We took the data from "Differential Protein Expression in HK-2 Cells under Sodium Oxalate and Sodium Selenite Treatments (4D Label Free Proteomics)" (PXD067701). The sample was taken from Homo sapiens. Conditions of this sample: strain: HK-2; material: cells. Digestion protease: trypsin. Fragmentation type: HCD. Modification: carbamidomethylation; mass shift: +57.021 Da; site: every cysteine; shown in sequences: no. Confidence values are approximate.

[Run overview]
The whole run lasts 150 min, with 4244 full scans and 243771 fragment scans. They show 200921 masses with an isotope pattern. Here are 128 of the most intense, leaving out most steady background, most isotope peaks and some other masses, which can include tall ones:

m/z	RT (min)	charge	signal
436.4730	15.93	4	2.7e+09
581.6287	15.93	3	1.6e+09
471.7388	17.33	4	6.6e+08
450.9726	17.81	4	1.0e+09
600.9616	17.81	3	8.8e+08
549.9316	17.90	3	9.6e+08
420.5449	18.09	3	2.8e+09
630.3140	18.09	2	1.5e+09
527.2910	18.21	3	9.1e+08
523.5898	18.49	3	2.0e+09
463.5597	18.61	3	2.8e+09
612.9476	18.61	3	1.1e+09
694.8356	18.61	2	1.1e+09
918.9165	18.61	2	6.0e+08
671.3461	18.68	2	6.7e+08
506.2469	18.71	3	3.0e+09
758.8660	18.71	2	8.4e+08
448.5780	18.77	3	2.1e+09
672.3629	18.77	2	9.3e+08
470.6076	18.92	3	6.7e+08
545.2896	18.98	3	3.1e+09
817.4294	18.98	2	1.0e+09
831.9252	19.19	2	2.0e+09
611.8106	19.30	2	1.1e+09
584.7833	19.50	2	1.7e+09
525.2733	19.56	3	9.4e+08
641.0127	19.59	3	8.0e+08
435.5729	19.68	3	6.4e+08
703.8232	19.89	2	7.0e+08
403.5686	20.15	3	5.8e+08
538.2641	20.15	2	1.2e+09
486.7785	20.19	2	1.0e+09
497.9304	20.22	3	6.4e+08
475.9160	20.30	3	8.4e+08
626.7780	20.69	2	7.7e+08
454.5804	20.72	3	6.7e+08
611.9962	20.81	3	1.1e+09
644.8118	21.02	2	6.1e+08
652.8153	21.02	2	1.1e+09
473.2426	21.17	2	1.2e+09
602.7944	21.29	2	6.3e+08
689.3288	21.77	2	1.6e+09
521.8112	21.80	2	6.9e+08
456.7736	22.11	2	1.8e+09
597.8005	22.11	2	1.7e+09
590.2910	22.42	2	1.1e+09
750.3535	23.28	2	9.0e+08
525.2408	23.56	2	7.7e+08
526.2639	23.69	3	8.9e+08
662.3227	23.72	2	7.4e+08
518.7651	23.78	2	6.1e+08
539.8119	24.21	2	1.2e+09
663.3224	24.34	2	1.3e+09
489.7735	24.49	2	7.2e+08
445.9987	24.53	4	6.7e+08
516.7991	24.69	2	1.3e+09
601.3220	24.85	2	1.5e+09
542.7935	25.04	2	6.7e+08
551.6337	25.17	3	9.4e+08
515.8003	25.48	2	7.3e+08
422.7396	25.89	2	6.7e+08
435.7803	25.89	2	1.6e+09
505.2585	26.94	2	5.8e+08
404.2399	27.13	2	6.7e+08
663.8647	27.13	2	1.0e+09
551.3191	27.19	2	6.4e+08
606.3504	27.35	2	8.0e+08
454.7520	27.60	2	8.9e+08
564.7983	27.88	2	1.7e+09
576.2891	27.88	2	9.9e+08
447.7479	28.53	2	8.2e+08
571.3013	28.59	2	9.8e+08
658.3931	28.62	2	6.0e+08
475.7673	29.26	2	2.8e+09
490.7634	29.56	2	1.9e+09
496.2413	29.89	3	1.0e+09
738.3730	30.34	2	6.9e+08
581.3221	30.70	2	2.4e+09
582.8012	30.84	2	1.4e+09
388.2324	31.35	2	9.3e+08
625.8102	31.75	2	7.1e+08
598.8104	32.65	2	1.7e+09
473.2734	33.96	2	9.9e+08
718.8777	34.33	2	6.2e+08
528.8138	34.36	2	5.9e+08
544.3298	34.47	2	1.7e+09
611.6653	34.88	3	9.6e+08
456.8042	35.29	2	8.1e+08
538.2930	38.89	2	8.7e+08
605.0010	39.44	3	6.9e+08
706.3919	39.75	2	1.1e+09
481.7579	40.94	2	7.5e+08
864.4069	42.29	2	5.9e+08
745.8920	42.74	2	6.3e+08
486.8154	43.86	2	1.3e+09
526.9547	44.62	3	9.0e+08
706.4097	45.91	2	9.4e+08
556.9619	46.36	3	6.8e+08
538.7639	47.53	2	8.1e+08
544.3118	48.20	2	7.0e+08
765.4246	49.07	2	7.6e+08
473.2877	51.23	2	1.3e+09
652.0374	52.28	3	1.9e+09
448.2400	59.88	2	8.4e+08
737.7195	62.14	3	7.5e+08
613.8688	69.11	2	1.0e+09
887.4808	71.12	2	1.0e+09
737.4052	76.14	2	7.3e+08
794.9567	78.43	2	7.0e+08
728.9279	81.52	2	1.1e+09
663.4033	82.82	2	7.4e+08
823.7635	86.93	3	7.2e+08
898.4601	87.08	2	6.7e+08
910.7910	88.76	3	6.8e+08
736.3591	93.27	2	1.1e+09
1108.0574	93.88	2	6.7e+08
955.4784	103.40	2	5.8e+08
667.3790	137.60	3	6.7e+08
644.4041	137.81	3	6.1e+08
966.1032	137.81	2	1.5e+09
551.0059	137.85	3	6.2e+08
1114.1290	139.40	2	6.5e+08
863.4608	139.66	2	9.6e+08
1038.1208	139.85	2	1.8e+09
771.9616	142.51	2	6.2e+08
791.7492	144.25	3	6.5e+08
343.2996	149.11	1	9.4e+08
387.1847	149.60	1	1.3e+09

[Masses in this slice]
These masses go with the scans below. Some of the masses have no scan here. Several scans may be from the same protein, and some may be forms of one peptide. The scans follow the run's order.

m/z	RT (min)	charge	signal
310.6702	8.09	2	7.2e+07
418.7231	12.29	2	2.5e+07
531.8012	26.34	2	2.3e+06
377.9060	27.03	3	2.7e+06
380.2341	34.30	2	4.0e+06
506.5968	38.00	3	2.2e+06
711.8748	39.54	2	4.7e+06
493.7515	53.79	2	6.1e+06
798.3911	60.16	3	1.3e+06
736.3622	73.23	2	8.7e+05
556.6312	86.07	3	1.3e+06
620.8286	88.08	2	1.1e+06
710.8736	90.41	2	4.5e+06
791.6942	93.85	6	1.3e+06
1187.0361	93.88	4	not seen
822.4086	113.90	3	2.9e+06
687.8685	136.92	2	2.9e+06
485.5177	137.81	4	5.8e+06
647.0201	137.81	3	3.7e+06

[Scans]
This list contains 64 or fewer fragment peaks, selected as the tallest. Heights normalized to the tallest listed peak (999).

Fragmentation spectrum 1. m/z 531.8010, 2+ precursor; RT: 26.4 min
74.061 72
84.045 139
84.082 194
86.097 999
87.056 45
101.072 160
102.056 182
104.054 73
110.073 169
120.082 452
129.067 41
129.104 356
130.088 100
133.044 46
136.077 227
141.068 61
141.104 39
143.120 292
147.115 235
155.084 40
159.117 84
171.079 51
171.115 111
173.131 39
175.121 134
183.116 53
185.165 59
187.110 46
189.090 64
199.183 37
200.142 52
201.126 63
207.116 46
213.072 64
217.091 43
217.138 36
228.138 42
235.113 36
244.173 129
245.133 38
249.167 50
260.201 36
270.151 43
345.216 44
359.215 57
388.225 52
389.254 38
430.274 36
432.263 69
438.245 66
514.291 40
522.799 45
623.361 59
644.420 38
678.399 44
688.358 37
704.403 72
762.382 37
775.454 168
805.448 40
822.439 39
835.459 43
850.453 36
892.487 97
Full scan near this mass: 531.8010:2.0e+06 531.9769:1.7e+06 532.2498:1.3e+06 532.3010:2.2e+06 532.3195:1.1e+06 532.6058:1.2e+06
Proposed peptide: GISTSDIITR [low]
Protein: Choline-phosphate cytidylyltransferase A (PCYT1A, P49585) (or a close relative), if the peptide is right
Fragment assignments: {"175.12": "y1", "389.25": "y3", "704.40": "y6", "805.45": "y7", "892.49": "y8", "171.12": "b2", "143.12": "a2", "522.80": "parent-H2O²⁺", "74.06": "immonium T", "86.10": "immonium L/I"}

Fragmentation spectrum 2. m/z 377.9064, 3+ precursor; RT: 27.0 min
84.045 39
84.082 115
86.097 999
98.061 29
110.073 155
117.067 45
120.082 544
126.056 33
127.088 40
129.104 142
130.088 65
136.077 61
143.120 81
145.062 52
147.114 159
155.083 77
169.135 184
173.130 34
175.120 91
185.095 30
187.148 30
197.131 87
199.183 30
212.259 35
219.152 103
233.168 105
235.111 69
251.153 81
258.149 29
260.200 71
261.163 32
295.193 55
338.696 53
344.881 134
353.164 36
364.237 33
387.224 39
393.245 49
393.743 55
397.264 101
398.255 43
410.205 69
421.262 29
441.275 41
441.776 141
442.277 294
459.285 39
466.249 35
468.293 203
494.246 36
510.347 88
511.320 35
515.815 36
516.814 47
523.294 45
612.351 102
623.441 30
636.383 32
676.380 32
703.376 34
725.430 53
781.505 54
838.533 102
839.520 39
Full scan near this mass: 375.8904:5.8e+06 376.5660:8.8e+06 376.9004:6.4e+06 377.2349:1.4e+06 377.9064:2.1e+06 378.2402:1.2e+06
Proposed peptide: VPPGSAIIHIK [very high]
Protein: Mediator of DNA damage checkpoint protein 1 (MDC1, Q14676)
Fragment assignments: {"147.11": "y1", "260.20": "y2", "397.26": "y3", "510.35": "y4", "781.51": "y7", "468.29": "y9²⁺", "344.88": "y10³⁺", "197.13": "b2", "129.10": "y1-H2O", "130.09": "y1-NH3", "459.29": "y9-H2O²⁺", "169.14": "a2", "364.24": "internal IIH", "410.21": "internal PPGSA", "523.29": "internal PPGSAI", "84.08": "immonium K-NH3", "86.10": "immonium L/I", "110.07": "immonium H"}

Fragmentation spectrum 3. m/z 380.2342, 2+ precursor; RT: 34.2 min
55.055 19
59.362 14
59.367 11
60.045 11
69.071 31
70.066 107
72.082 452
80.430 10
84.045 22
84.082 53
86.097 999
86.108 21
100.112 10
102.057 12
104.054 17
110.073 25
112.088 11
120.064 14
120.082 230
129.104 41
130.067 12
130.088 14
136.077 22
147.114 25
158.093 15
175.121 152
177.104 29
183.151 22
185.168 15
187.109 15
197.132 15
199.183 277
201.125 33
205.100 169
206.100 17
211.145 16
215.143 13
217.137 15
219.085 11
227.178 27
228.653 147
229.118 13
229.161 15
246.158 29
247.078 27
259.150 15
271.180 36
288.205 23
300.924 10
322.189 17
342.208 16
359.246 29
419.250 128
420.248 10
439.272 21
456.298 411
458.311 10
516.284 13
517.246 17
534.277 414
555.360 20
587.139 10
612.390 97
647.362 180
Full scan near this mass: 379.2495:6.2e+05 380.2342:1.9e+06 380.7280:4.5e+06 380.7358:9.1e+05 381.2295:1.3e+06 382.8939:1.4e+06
Proposed peptide: FGVPLAR [very high]
Protein: Glutaryl-CoA dehydrogenase, mitochondrial (GCDH, Q92947)
Fragment assignments: {"175.12": "y1", "246.16": "y2", "359.25": "y3", "456.30": "y4", "228.65": "y4²⁺", "612.39": "y6", "205.10": "b2", "158.09": "y1-NH3", "439.27": "y4-NH3", "177.10": "a2", "183.15": "internal PL-CO", "197.13": "internal VP", "211.15": "internal PL", "70.07": "immonium P", "72.08": "immonium V", "86.10": "immonium L/I", "112.09": "immonium R-NH3", "120.08": "immonium F"}

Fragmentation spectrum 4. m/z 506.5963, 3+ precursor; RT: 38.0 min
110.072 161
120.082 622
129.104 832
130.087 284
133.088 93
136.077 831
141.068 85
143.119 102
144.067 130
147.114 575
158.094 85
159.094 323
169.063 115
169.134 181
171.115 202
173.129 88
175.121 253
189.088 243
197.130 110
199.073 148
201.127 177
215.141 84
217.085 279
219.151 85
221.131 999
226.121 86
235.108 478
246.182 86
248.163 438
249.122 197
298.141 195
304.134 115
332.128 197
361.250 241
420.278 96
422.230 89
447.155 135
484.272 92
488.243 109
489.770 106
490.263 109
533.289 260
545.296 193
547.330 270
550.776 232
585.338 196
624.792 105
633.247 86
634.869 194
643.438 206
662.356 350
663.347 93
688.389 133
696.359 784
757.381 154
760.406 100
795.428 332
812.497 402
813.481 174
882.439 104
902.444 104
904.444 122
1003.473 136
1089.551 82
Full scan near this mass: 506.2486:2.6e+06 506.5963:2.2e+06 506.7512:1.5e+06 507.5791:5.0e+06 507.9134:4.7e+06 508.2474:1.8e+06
Proposed peptide: GVLGASEFCLHTAR [moderate]
Protein: Glutaryl-CoA dehydrogenase, mitochondrial (GCDH, Q92947), if the peptide is right
Fragment assignments: {"175.12": "y1", "484.27": "y4", "757.38": "y6", "904.44": "y7", "624.79": "y11²⁺", "158.09": "y1-NH3", "129.10": "a2", "110.07": "immonium H", "120.08": "immonium F"}

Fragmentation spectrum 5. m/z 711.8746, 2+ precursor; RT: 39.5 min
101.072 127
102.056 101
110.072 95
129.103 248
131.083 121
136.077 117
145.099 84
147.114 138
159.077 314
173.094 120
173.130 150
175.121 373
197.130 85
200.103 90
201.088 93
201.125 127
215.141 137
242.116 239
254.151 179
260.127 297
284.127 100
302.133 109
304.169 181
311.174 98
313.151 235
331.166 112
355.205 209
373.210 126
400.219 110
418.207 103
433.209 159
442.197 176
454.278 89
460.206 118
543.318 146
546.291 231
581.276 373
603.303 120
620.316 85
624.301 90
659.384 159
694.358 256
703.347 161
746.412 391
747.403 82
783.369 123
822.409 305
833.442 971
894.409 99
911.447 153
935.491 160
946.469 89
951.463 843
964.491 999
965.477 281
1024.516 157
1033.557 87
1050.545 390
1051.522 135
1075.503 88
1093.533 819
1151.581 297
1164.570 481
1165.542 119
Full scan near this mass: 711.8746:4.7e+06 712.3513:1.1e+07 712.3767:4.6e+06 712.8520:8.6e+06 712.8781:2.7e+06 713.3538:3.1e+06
Proposed peptide: GTLTVEQIYQDR [very high]
Protein: Flotillin-2 (FLOT2, Q14254)
Fragment assignments: {"175.12": "y1", "418.21": "y3", "581.28": "y4", "694.36": "y5", "822.41": "y6", "951.46": "y7", "1050.55": "y8", "1151.58": "y9", "159.08": "b2", "373.21": "b4", "254.15": "b3-H2O", "355.21": "b4-H2O", "454.28": "b5-H2O", "131.08": "a2", "703.35": "parent-NH3²⁺", "101.07": "immonium Q", "102.06": "immonium E", "136.08": "immonium Y"}

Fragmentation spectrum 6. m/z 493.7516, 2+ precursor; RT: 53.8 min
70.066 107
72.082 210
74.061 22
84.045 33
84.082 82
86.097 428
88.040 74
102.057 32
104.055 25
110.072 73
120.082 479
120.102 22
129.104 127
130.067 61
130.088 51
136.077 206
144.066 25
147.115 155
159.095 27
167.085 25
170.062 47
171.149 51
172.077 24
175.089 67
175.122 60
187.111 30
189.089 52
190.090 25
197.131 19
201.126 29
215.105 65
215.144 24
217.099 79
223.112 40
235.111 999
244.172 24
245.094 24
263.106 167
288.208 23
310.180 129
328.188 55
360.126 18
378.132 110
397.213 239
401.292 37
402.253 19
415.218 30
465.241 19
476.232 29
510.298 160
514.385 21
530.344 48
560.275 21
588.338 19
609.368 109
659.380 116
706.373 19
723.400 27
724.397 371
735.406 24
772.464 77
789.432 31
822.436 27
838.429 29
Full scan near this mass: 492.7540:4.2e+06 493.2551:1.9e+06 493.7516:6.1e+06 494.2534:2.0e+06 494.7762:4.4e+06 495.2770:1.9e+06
Proposed peptide: DFDVLSYK [very high]
Protein: Phosphatidylinositol-3-phosphatase SAC1 (SACM1L, Q9NTJ5)
Fragment assignments: {"147.12": "y1", "310.18": "y2", "397.21": "y3", "510.30": "y4", "609.37": "y5", "724.40": "y6", "263.11": "b2", "378.13": "b3", "129.10": "y1-H2O", "130.09": "y1-NH3", "245.09": "b2-H2O", "360.13": "b3-H2O", "88.04": "a1", "235.11": "a2", "187.11": "internal DV-CO", "201.13": "internal LS", "215.11": "internal DV", "328.19": "internal DVL", "72.08": "immonium V", "84.08": "immonium K-NH3", "86.10": "immonium L/I", "120.08": "immonium F", "136.08": "immonium Y"}

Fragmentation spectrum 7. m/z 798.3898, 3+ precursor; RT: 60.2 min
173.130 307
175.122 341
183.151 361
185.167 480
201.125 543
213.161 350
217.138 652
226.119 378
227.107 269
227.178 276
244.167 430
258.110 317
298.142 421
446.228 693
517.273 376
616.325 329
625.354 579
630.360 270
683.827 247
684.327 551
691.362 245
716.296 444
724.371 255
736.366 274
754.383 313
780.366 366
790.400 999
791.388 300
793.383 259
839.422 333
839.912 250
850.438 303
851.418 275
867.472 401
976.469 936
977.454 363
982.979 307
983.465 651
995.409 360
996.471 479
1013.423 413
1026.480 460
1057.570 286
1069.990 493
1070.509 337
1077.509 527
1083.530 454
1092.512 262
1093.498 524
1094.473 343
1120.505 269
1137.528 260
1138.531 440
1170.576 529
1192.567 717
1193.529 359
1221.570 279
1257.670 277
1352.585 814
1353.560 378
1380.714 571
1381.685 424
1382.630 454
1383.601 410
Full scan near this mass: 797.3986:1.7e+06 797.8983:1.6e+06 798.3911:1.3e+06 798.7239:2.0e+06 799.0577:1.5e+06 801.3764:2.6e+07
Proposed peptide: QDGSQEAPEAPLSSELEPFHPK [high]
Protein: Mediator of DNA damage checkpoint protein 1 (MDC1, Q14676)
Fragment assignments: {"244.17": "y2", "625.35": "y5", "754.38": "y6", "867.47": "y7", "1083.53": "y9", "1170.58": "y10", "1380.71": "y12", "839.42": "y15²⁺", "716.30": "b7", "1013.42": "b10", "736.37": "y6-H2O", "850.44": "y7-NH3", "995.41": "b10-H2O"}

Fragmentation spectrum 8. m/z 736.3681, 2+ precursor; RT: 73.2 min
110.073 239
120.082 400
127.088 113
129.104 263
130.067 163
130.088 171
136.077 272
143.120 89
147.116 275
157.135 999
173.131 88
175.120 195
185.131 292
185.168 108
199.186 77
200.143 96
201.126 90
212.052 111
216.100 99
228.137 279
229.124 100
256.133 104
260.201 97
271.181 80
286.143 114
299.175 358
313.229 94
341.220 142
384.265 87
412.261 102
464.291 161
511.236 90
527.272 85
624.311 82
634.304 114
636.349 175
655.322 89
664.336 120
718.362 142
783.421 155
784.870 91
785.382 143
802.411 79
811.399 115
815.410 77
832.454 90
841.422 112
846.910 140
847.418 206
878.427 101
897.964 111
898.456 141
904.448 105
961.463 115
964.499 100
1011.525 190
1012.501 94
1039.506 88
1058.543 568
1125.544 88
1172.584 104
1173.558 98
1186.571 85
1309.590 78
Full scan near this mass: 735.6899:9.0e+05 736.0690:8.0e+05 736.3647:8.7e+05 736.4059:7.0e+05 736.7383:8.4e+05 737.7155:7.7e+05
Proposed peptide: DGIFDLFHSGHAR [high]
Protein: Choline-phosphate cytidylyltransferase A (PCYT1A, P49585) (or a close relative)
Fragment assignments: {"175.12": "y1", "527.27": "y5", "664.34": "y6", "811.40": "y7", "1039.51": "y9", "1186.57": "y10", "286.14": "b3", "110.07": "immonium H", "120.08": "immonium F"}

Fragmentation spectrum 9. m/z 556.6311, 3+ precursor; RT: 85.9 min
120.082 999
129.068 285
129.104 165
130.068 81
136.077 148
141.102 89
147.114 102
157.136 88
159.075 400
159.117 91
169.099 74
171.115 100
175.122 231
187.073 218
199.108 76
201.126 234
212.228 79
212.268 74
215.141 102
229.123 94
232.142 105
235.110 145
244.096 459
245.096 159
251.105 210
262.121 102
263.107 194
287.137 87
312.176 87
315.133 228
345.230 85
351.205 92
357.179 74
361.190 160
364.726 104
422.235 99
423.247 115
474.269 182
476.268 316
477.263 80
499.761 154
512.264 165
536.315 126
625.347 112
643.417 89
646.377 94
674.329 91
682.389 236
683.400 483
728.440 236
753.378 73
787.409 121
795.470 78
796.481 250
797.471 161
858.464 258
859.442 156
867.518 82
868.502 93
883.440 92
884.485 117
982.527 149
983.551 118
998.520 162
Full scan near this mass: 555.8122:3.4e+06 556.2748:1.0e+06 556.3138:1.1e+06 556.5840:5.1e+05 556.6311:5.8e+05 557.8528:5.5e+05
Proposed peptide: APWTLTPEFLAEHR [moderate]
Protein: Choline-phosphate cytidylyltransferase A (PCYT1A, P49585), if the peptide is right
Fragment assignments: {"175.12": "y1", "312.18": "y2", "512.26": "y4", "625.35": "y5", "998.52": "y8", "499.76": "y8²⁺", "169.10": "b2", "883.44": "y7-H2O", "141.10": "a2", "120.08": "immonium F"}

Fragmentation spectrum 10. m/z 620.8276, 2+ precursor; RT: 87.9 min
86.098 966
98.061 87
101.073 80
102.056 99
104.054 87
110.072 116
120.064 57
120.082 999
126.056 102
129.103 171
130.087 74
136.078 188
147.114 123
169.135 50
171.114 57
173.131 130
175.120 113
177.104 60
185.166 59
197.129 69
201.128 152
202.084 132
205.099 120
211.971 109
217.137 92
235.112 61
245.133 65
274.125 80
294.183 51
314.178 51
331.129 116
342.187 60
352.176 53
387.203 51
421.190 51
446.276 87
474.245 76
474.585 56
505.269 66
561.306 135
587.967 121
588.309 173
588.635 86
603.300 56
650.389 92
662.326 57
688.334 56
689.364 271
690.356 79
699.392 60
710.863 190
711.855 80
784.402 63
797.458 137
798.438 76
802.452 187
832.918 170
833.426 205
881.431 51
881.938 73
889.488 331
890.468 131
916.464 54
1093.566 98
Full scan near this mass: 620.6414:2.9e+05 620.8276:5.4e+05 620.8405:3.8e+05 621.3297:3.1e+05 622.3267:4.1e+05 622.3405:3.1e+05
Proposed peptide: FGFSLQDALSR [very high]
Protein: Mediator of DNA damage checkpoint protein 1 (MDC1, Q14676)
Fragment assignments: {"175.12": "y1", "446.28": "y4", "561.31": "y5", "689.36": "y6", "802.45": "y7", "889.49": "y8", "1093.57": "y10", "205.10": "b2", "421.19": "b4-H2O", "177.10": "a2", "235.11": "internal FS", "86.10": "immonium L/I", "101.07": "immonium Q", "120.08": "immonium F"}

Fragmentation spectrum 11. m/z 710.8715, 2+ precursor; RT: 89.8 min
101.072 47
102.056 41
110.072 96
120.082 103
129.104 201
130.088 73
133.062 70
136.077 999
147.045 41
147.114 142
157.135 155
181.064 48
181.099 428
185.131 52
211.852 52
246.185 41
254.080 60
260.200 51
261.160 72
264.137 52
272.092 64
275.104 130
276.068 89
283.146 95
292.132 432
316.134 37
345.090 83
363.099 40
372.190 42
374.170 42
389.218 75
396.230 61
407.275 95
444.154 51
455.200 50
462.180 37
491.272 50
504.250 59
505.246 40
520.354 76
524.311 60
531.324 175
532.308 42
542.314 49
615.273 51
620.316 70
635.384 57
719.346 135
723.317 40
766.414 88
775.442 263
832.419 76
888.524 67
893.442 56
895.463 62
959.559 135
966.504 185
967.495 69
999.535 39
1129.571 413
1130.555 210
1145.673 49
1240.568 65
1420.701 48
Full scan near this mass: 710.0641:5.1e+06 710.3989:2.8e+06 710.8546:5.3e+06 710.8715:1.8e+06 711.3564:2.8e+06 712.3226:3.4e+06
Proposed peptide: DCSVALPFPSISK [very high]
Protein: Mediator of DNA damage checkpoint protein 1 (MDC1, Q14676)
Fragment assignments: {"147.11": "y1", "531.32": "y5", "775.44": "y7", "888.52": "y8", "959.56": "y9", "1145.67": "y11", "276.07": "b2", "363.10": "b3", "129.10": "y1-H2O", "130.09": "y1-NH3", "345.09": "b3-H2O", "444.15": "b4-H2O", "120.08": "immonium F"}

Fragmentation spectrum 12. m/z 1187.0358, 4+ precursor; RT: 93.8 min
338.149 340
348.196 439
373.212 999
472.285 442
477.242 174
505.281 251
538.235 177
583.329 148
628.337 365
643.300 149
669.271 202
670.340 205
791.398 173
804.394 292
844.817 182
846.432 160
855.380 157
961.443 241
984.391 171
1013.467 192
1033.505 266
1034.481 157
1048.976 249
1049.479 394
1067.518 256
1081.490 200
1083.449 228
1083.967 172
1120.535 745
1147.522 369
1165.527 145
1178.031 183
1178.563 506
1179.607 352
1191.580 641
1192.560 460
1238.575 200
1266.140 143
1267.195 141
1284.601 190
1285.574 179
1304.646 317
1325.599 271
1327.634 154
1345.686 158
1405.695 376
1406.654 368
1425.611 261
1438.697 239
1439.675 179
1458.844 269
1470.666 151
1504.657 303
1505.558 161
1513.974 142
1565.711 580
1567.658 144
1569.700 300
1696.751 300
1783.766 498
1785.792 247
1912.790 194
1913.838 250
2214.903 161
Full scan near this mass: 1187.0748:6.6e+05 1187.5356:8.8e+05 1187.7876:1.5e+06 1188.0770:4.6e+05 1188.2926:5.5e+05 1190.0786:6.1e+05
Proposed peptide: AHEAEMWEVHFHPSNPEHLFTCSEDGSLWHWDASTDVPEK [high]
Protein: Nucleoporin Nup43 (NUP43, Q8NFH3)
Fragment assignments: {"373.21": "y3", "472.29": "y4", "846.43": "y8", "961.44": "y9", "1147.52": "y10", "1284.60": "y11", "1470.67": "y12", "338.15": "b3", "538.24": "b5", "669.27": "b6", "984.39": "b8", "1083.45": "b9", "1504.66": "b12", "670.34": "y6-H2O", "1565.71": "y13-H2O", "1785.79": "b15-NH3"}
Further peaks fit a co-eluting peptide: YLALESMCTLASSEFSHEAVK/2 at m/z 1187.08, with b3 348.20, y9 1033.51, y10 1120.54, y11 1191.58

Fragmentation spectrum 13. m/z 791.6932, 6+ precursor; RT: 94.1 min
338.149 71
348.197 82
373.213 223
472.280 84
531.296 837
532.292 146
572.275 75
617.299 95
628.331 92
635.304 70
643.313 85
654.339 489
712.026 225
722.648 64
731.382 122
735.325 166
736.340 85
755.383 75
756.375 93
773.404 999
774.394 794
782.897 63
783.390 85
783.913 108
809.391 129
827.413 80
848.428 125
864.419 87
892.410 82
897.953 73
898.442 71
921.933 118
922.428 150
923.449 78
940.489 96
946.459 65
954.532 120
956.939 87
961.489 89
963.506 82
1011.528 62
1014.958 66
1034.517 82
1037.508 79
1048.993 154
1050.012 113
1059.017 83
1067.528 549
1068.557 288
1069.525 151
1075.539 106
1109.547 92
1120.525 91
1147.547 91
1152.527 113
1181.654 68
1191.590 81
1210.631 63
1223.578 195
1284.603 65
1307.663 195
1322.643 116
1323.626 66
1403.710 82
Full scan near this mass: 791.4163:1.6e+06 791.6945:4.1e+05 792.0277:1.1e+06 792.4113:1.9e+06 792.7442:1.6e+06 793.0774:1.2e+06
Same neutral mass as scan 12, in a different charge state and at about the same time. The peaks in common include scan 12's b3, y3, y4, y10 and y11.
Proposed peptide: AHEAEMWEVHFHPSNPEHLFTCSEDGSLWHWDASTDVPEK [low]
Protein: Nucleoporin Nup43 (NUP43, Q8NFH3), if the peptide is right
Fragment assignments: {"373.21": "y3", "472.28": "y4", "1147.55": "y10", "1284.60": "y11", "864.42": "y15²⁺", "921.93": "y16²⁺", "338.15": "b3", "1014.96": "b17²⁺", "722.65": "b18³⁺", "783.39": "y13-H2O²⁺", "922.43": "y16²⁺ M+1"}

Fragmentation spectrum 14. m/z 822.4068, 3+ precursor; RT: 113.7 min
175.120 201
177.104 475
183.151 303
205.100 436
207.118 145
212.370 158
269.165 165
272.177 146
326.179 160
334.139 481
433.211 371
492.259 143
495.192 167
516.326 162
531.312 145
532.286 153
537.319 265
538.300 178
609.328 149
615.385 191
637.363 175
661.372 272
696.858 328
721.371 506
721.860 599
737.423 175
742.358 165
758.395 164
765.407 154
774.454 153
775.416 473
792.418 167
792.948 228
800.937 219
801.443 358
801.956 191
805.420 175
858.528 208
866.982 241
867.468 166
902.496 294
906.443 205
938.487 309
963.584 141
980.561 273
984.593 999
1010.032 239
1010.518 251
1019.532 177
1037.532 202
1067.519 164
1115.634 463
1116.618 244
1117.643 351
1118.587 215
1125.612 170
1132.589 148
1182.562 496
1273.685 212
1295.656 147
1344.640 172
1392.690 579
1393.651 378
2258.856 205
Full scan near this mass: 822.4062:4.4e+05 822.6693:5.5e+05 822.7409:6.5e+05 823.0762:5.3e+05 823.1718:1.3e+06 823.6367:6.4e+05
Proposed peptide: SDDESQAMQTVGVHSIVQQLHR [high]
Protein: Ribosomal protein S6 kinase alpha-3 (RPS6KA3, P51812)
Fragment assignments: {"175.12": "y1", "980.56": "y8", "1117.64": "y9", "637.36": "y11²⁺", "737.42": "y13²⁺", "801.44": "y14²⁺", "866.98": "y15²⁺", "902.50": "y16²⁺", "1010.03": "y18²⁺", "792.95": "y14-NH3²⁺"}

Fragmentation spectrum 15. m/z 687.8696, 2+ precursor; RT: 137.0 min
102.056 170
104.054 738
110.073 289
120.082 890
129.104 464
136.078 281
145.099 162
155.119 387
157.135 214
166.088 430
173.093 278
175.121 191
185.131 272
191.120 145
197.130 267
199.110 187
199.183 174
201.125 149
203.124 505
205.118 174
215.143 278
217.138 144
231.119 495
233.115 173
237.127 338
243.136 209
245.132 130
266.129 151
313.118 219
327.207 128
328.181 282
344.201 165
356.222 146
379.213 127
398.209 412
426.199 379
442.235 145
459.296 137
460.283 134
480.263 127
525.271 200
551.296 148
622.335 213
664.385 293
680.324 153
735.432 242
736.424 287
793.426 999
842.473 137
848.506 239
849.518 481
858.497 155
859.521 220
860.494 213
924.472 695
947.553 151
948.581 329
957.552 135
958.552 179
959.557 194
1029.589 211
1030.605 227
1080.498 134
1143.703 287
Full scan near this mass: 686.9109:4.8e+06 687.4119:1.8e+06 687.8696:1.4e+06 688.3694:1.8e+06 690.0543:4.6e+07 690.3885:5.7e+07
Proposed peptide: GAHLTALEMLTAF [very high]
Protein: Large ribosomal subunit protein mL53 (MRPL53, Q96EL3)
Fragment assignments: {"166.09": "y1", "237.13": "y2", "266.13": "b3", "379.21": "b4", "480.26": "b5", "551.30": "b6", "664.39": "b7", "793.43": "b8", "924.47": "b9", "102.06": "immonium E", "104.05": "immonium M", "110.07": "immonium H", "120.08": "immonium F"}

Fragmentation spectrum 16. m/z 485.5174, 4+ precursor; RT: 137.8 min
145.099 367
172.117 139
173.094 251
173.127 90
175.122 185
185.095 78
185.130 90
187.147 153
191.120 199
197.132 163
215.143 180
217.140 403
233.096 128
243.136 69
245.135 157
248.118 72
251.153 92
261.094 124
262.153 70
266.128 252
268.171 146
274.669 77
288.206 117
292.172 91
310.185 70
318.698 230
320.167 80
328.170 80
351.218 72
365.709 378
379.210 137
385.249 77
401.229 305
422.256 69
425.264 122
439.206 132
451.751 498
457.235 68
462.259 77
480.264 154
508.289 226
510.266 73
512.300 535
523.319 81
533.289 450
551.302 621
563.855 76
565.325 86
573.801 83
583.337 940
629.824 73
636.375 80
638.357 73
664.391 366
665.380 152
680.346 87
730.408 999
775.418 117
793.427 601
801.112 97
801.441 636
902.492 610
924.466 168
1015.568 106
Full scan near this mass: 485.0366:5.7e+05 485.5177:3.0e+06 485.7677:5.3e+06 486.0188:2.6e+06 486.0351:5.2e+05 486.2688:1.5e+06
Relative to scan 15, this peptide measures about 564.32 Da heavier. The peaks in common include scan 15's b3, b4, b5, b6, b7, b8 and b9. Shifted by that mass: scan 15's y1 to 730.41 (y6 here), y2 to 801.44 (y7 here).
Proposed peptide: GAHLTALEMLTAFASHIR [very high]
Protein: Large ribosomal subunit protein mL53 (MRPL53, Q96EL3)
Fragment assignments: {"175.12": "y1", "288.21": "y2", "425.26": "y3", "512.30": "y4", "583.34": "y5", "292.17": "y5²⁺", "730.41": "y6", "365.71": "y6²⁺", "801.44": "y7", "401.23": "y7²⁺", "902.49": "y8", "451.75": "y8²⁺", "1015.57": "y9", "508.29": "y9²⁺", "573.80": "y10²⁺", "266.13": "b3", "379.21": "b4", "480.26": "b5", "551.30": "b6", "664.39": "b7", "793.43": "b8", "924.47": "b9", "565.33": "y5-H2O", "629.82": "y11-NH3²⁺", "248.12": "b3-H2O", "462.26": "b5-H2O", "533.29": "b6-H2O", "775.42": "b8-H2O", "510.27": "b10-H2O²⁺", "351.22": "a4", "145.10": "internal TA-CO", "173.09": "internal TA", "185.13": "internal AL", "187.15": "internal LT-CO", "197.13": "internal LT-H2O", "215.14": "internal LT", "217.14": "internal ML-CO", "233.10": "internal EM-CO", "243.14": "internal LE", "245.14": "internal ML", "251.15": "internal HL", "261.09": "internal EM"}

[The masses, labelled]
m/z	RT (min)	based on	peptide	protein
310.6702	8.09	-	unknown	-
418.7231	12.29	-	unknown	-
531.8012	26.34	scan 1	GISTSDIITR (uncertain)	PCYT1A (or a close relative), if the peptide is right
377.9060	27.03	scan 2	VPPGSAIIHIK	MDC1
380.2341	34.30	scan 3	FGVPLAR	GCDH
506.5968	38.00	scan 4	GVLGASEFCLHTAR (uncertain)	GCDH, if the peptide is right
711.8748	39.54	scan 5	GTLTVEQIYQDR	FLOT2
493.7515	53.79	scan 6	DFDVLSYK	SACM1L
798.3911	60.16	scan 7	QDGSQEAPEAPLSSELEPFHPK	MDC1
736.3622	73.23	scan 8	DGIFDLFHSGHAR	PCYT1A (or a close relative)
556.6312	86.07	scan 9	APWTLTPEFLAEHR (uncertain)	PCYT1A, if the peptide is right
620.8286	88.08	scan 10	FGFSLQDALSR	MDC1
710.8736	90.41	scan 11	DCSVALPFPSISK	MDC1
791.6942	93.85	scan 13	AHEAEMWEVHFHPSNPEHLFTCSEDGSLWHWDASTDVPEK (uncertain)	NUP43, if the peptide is right
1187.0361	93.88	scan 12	AHEAEMWEVHFHPSNPEHLFTCSEDGSLWHWDASTDVPEK	NUP43
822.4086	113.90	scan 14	SDDESQAMQTVGVHSIVQQLHR	RPS6KA3
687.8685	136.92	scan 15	GAHLTALEMLTAF	MRPL53
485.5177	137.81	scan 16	GAHLTALEMLTAFASHIR	MRPL53
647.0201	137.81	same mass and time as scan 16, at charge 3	GAHLTALEMLTAFASHIR	MRPL53

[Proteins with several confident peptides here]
- Scans 2, 7, 10 and 11: 4 peptides of Mediator of DNA damage checkpoint protein 1 (MDC1, Q14676). These scans cover residues 61-73, 529-539, 1083-1104 and 1979-1989 of its 2089 residues.
- Scans 15 and 16: 2 peptides of Large ribosomal subunit protein mL53 (MRPL53, Q96EL3). These scans cover residues 78-95 of its 112 residues.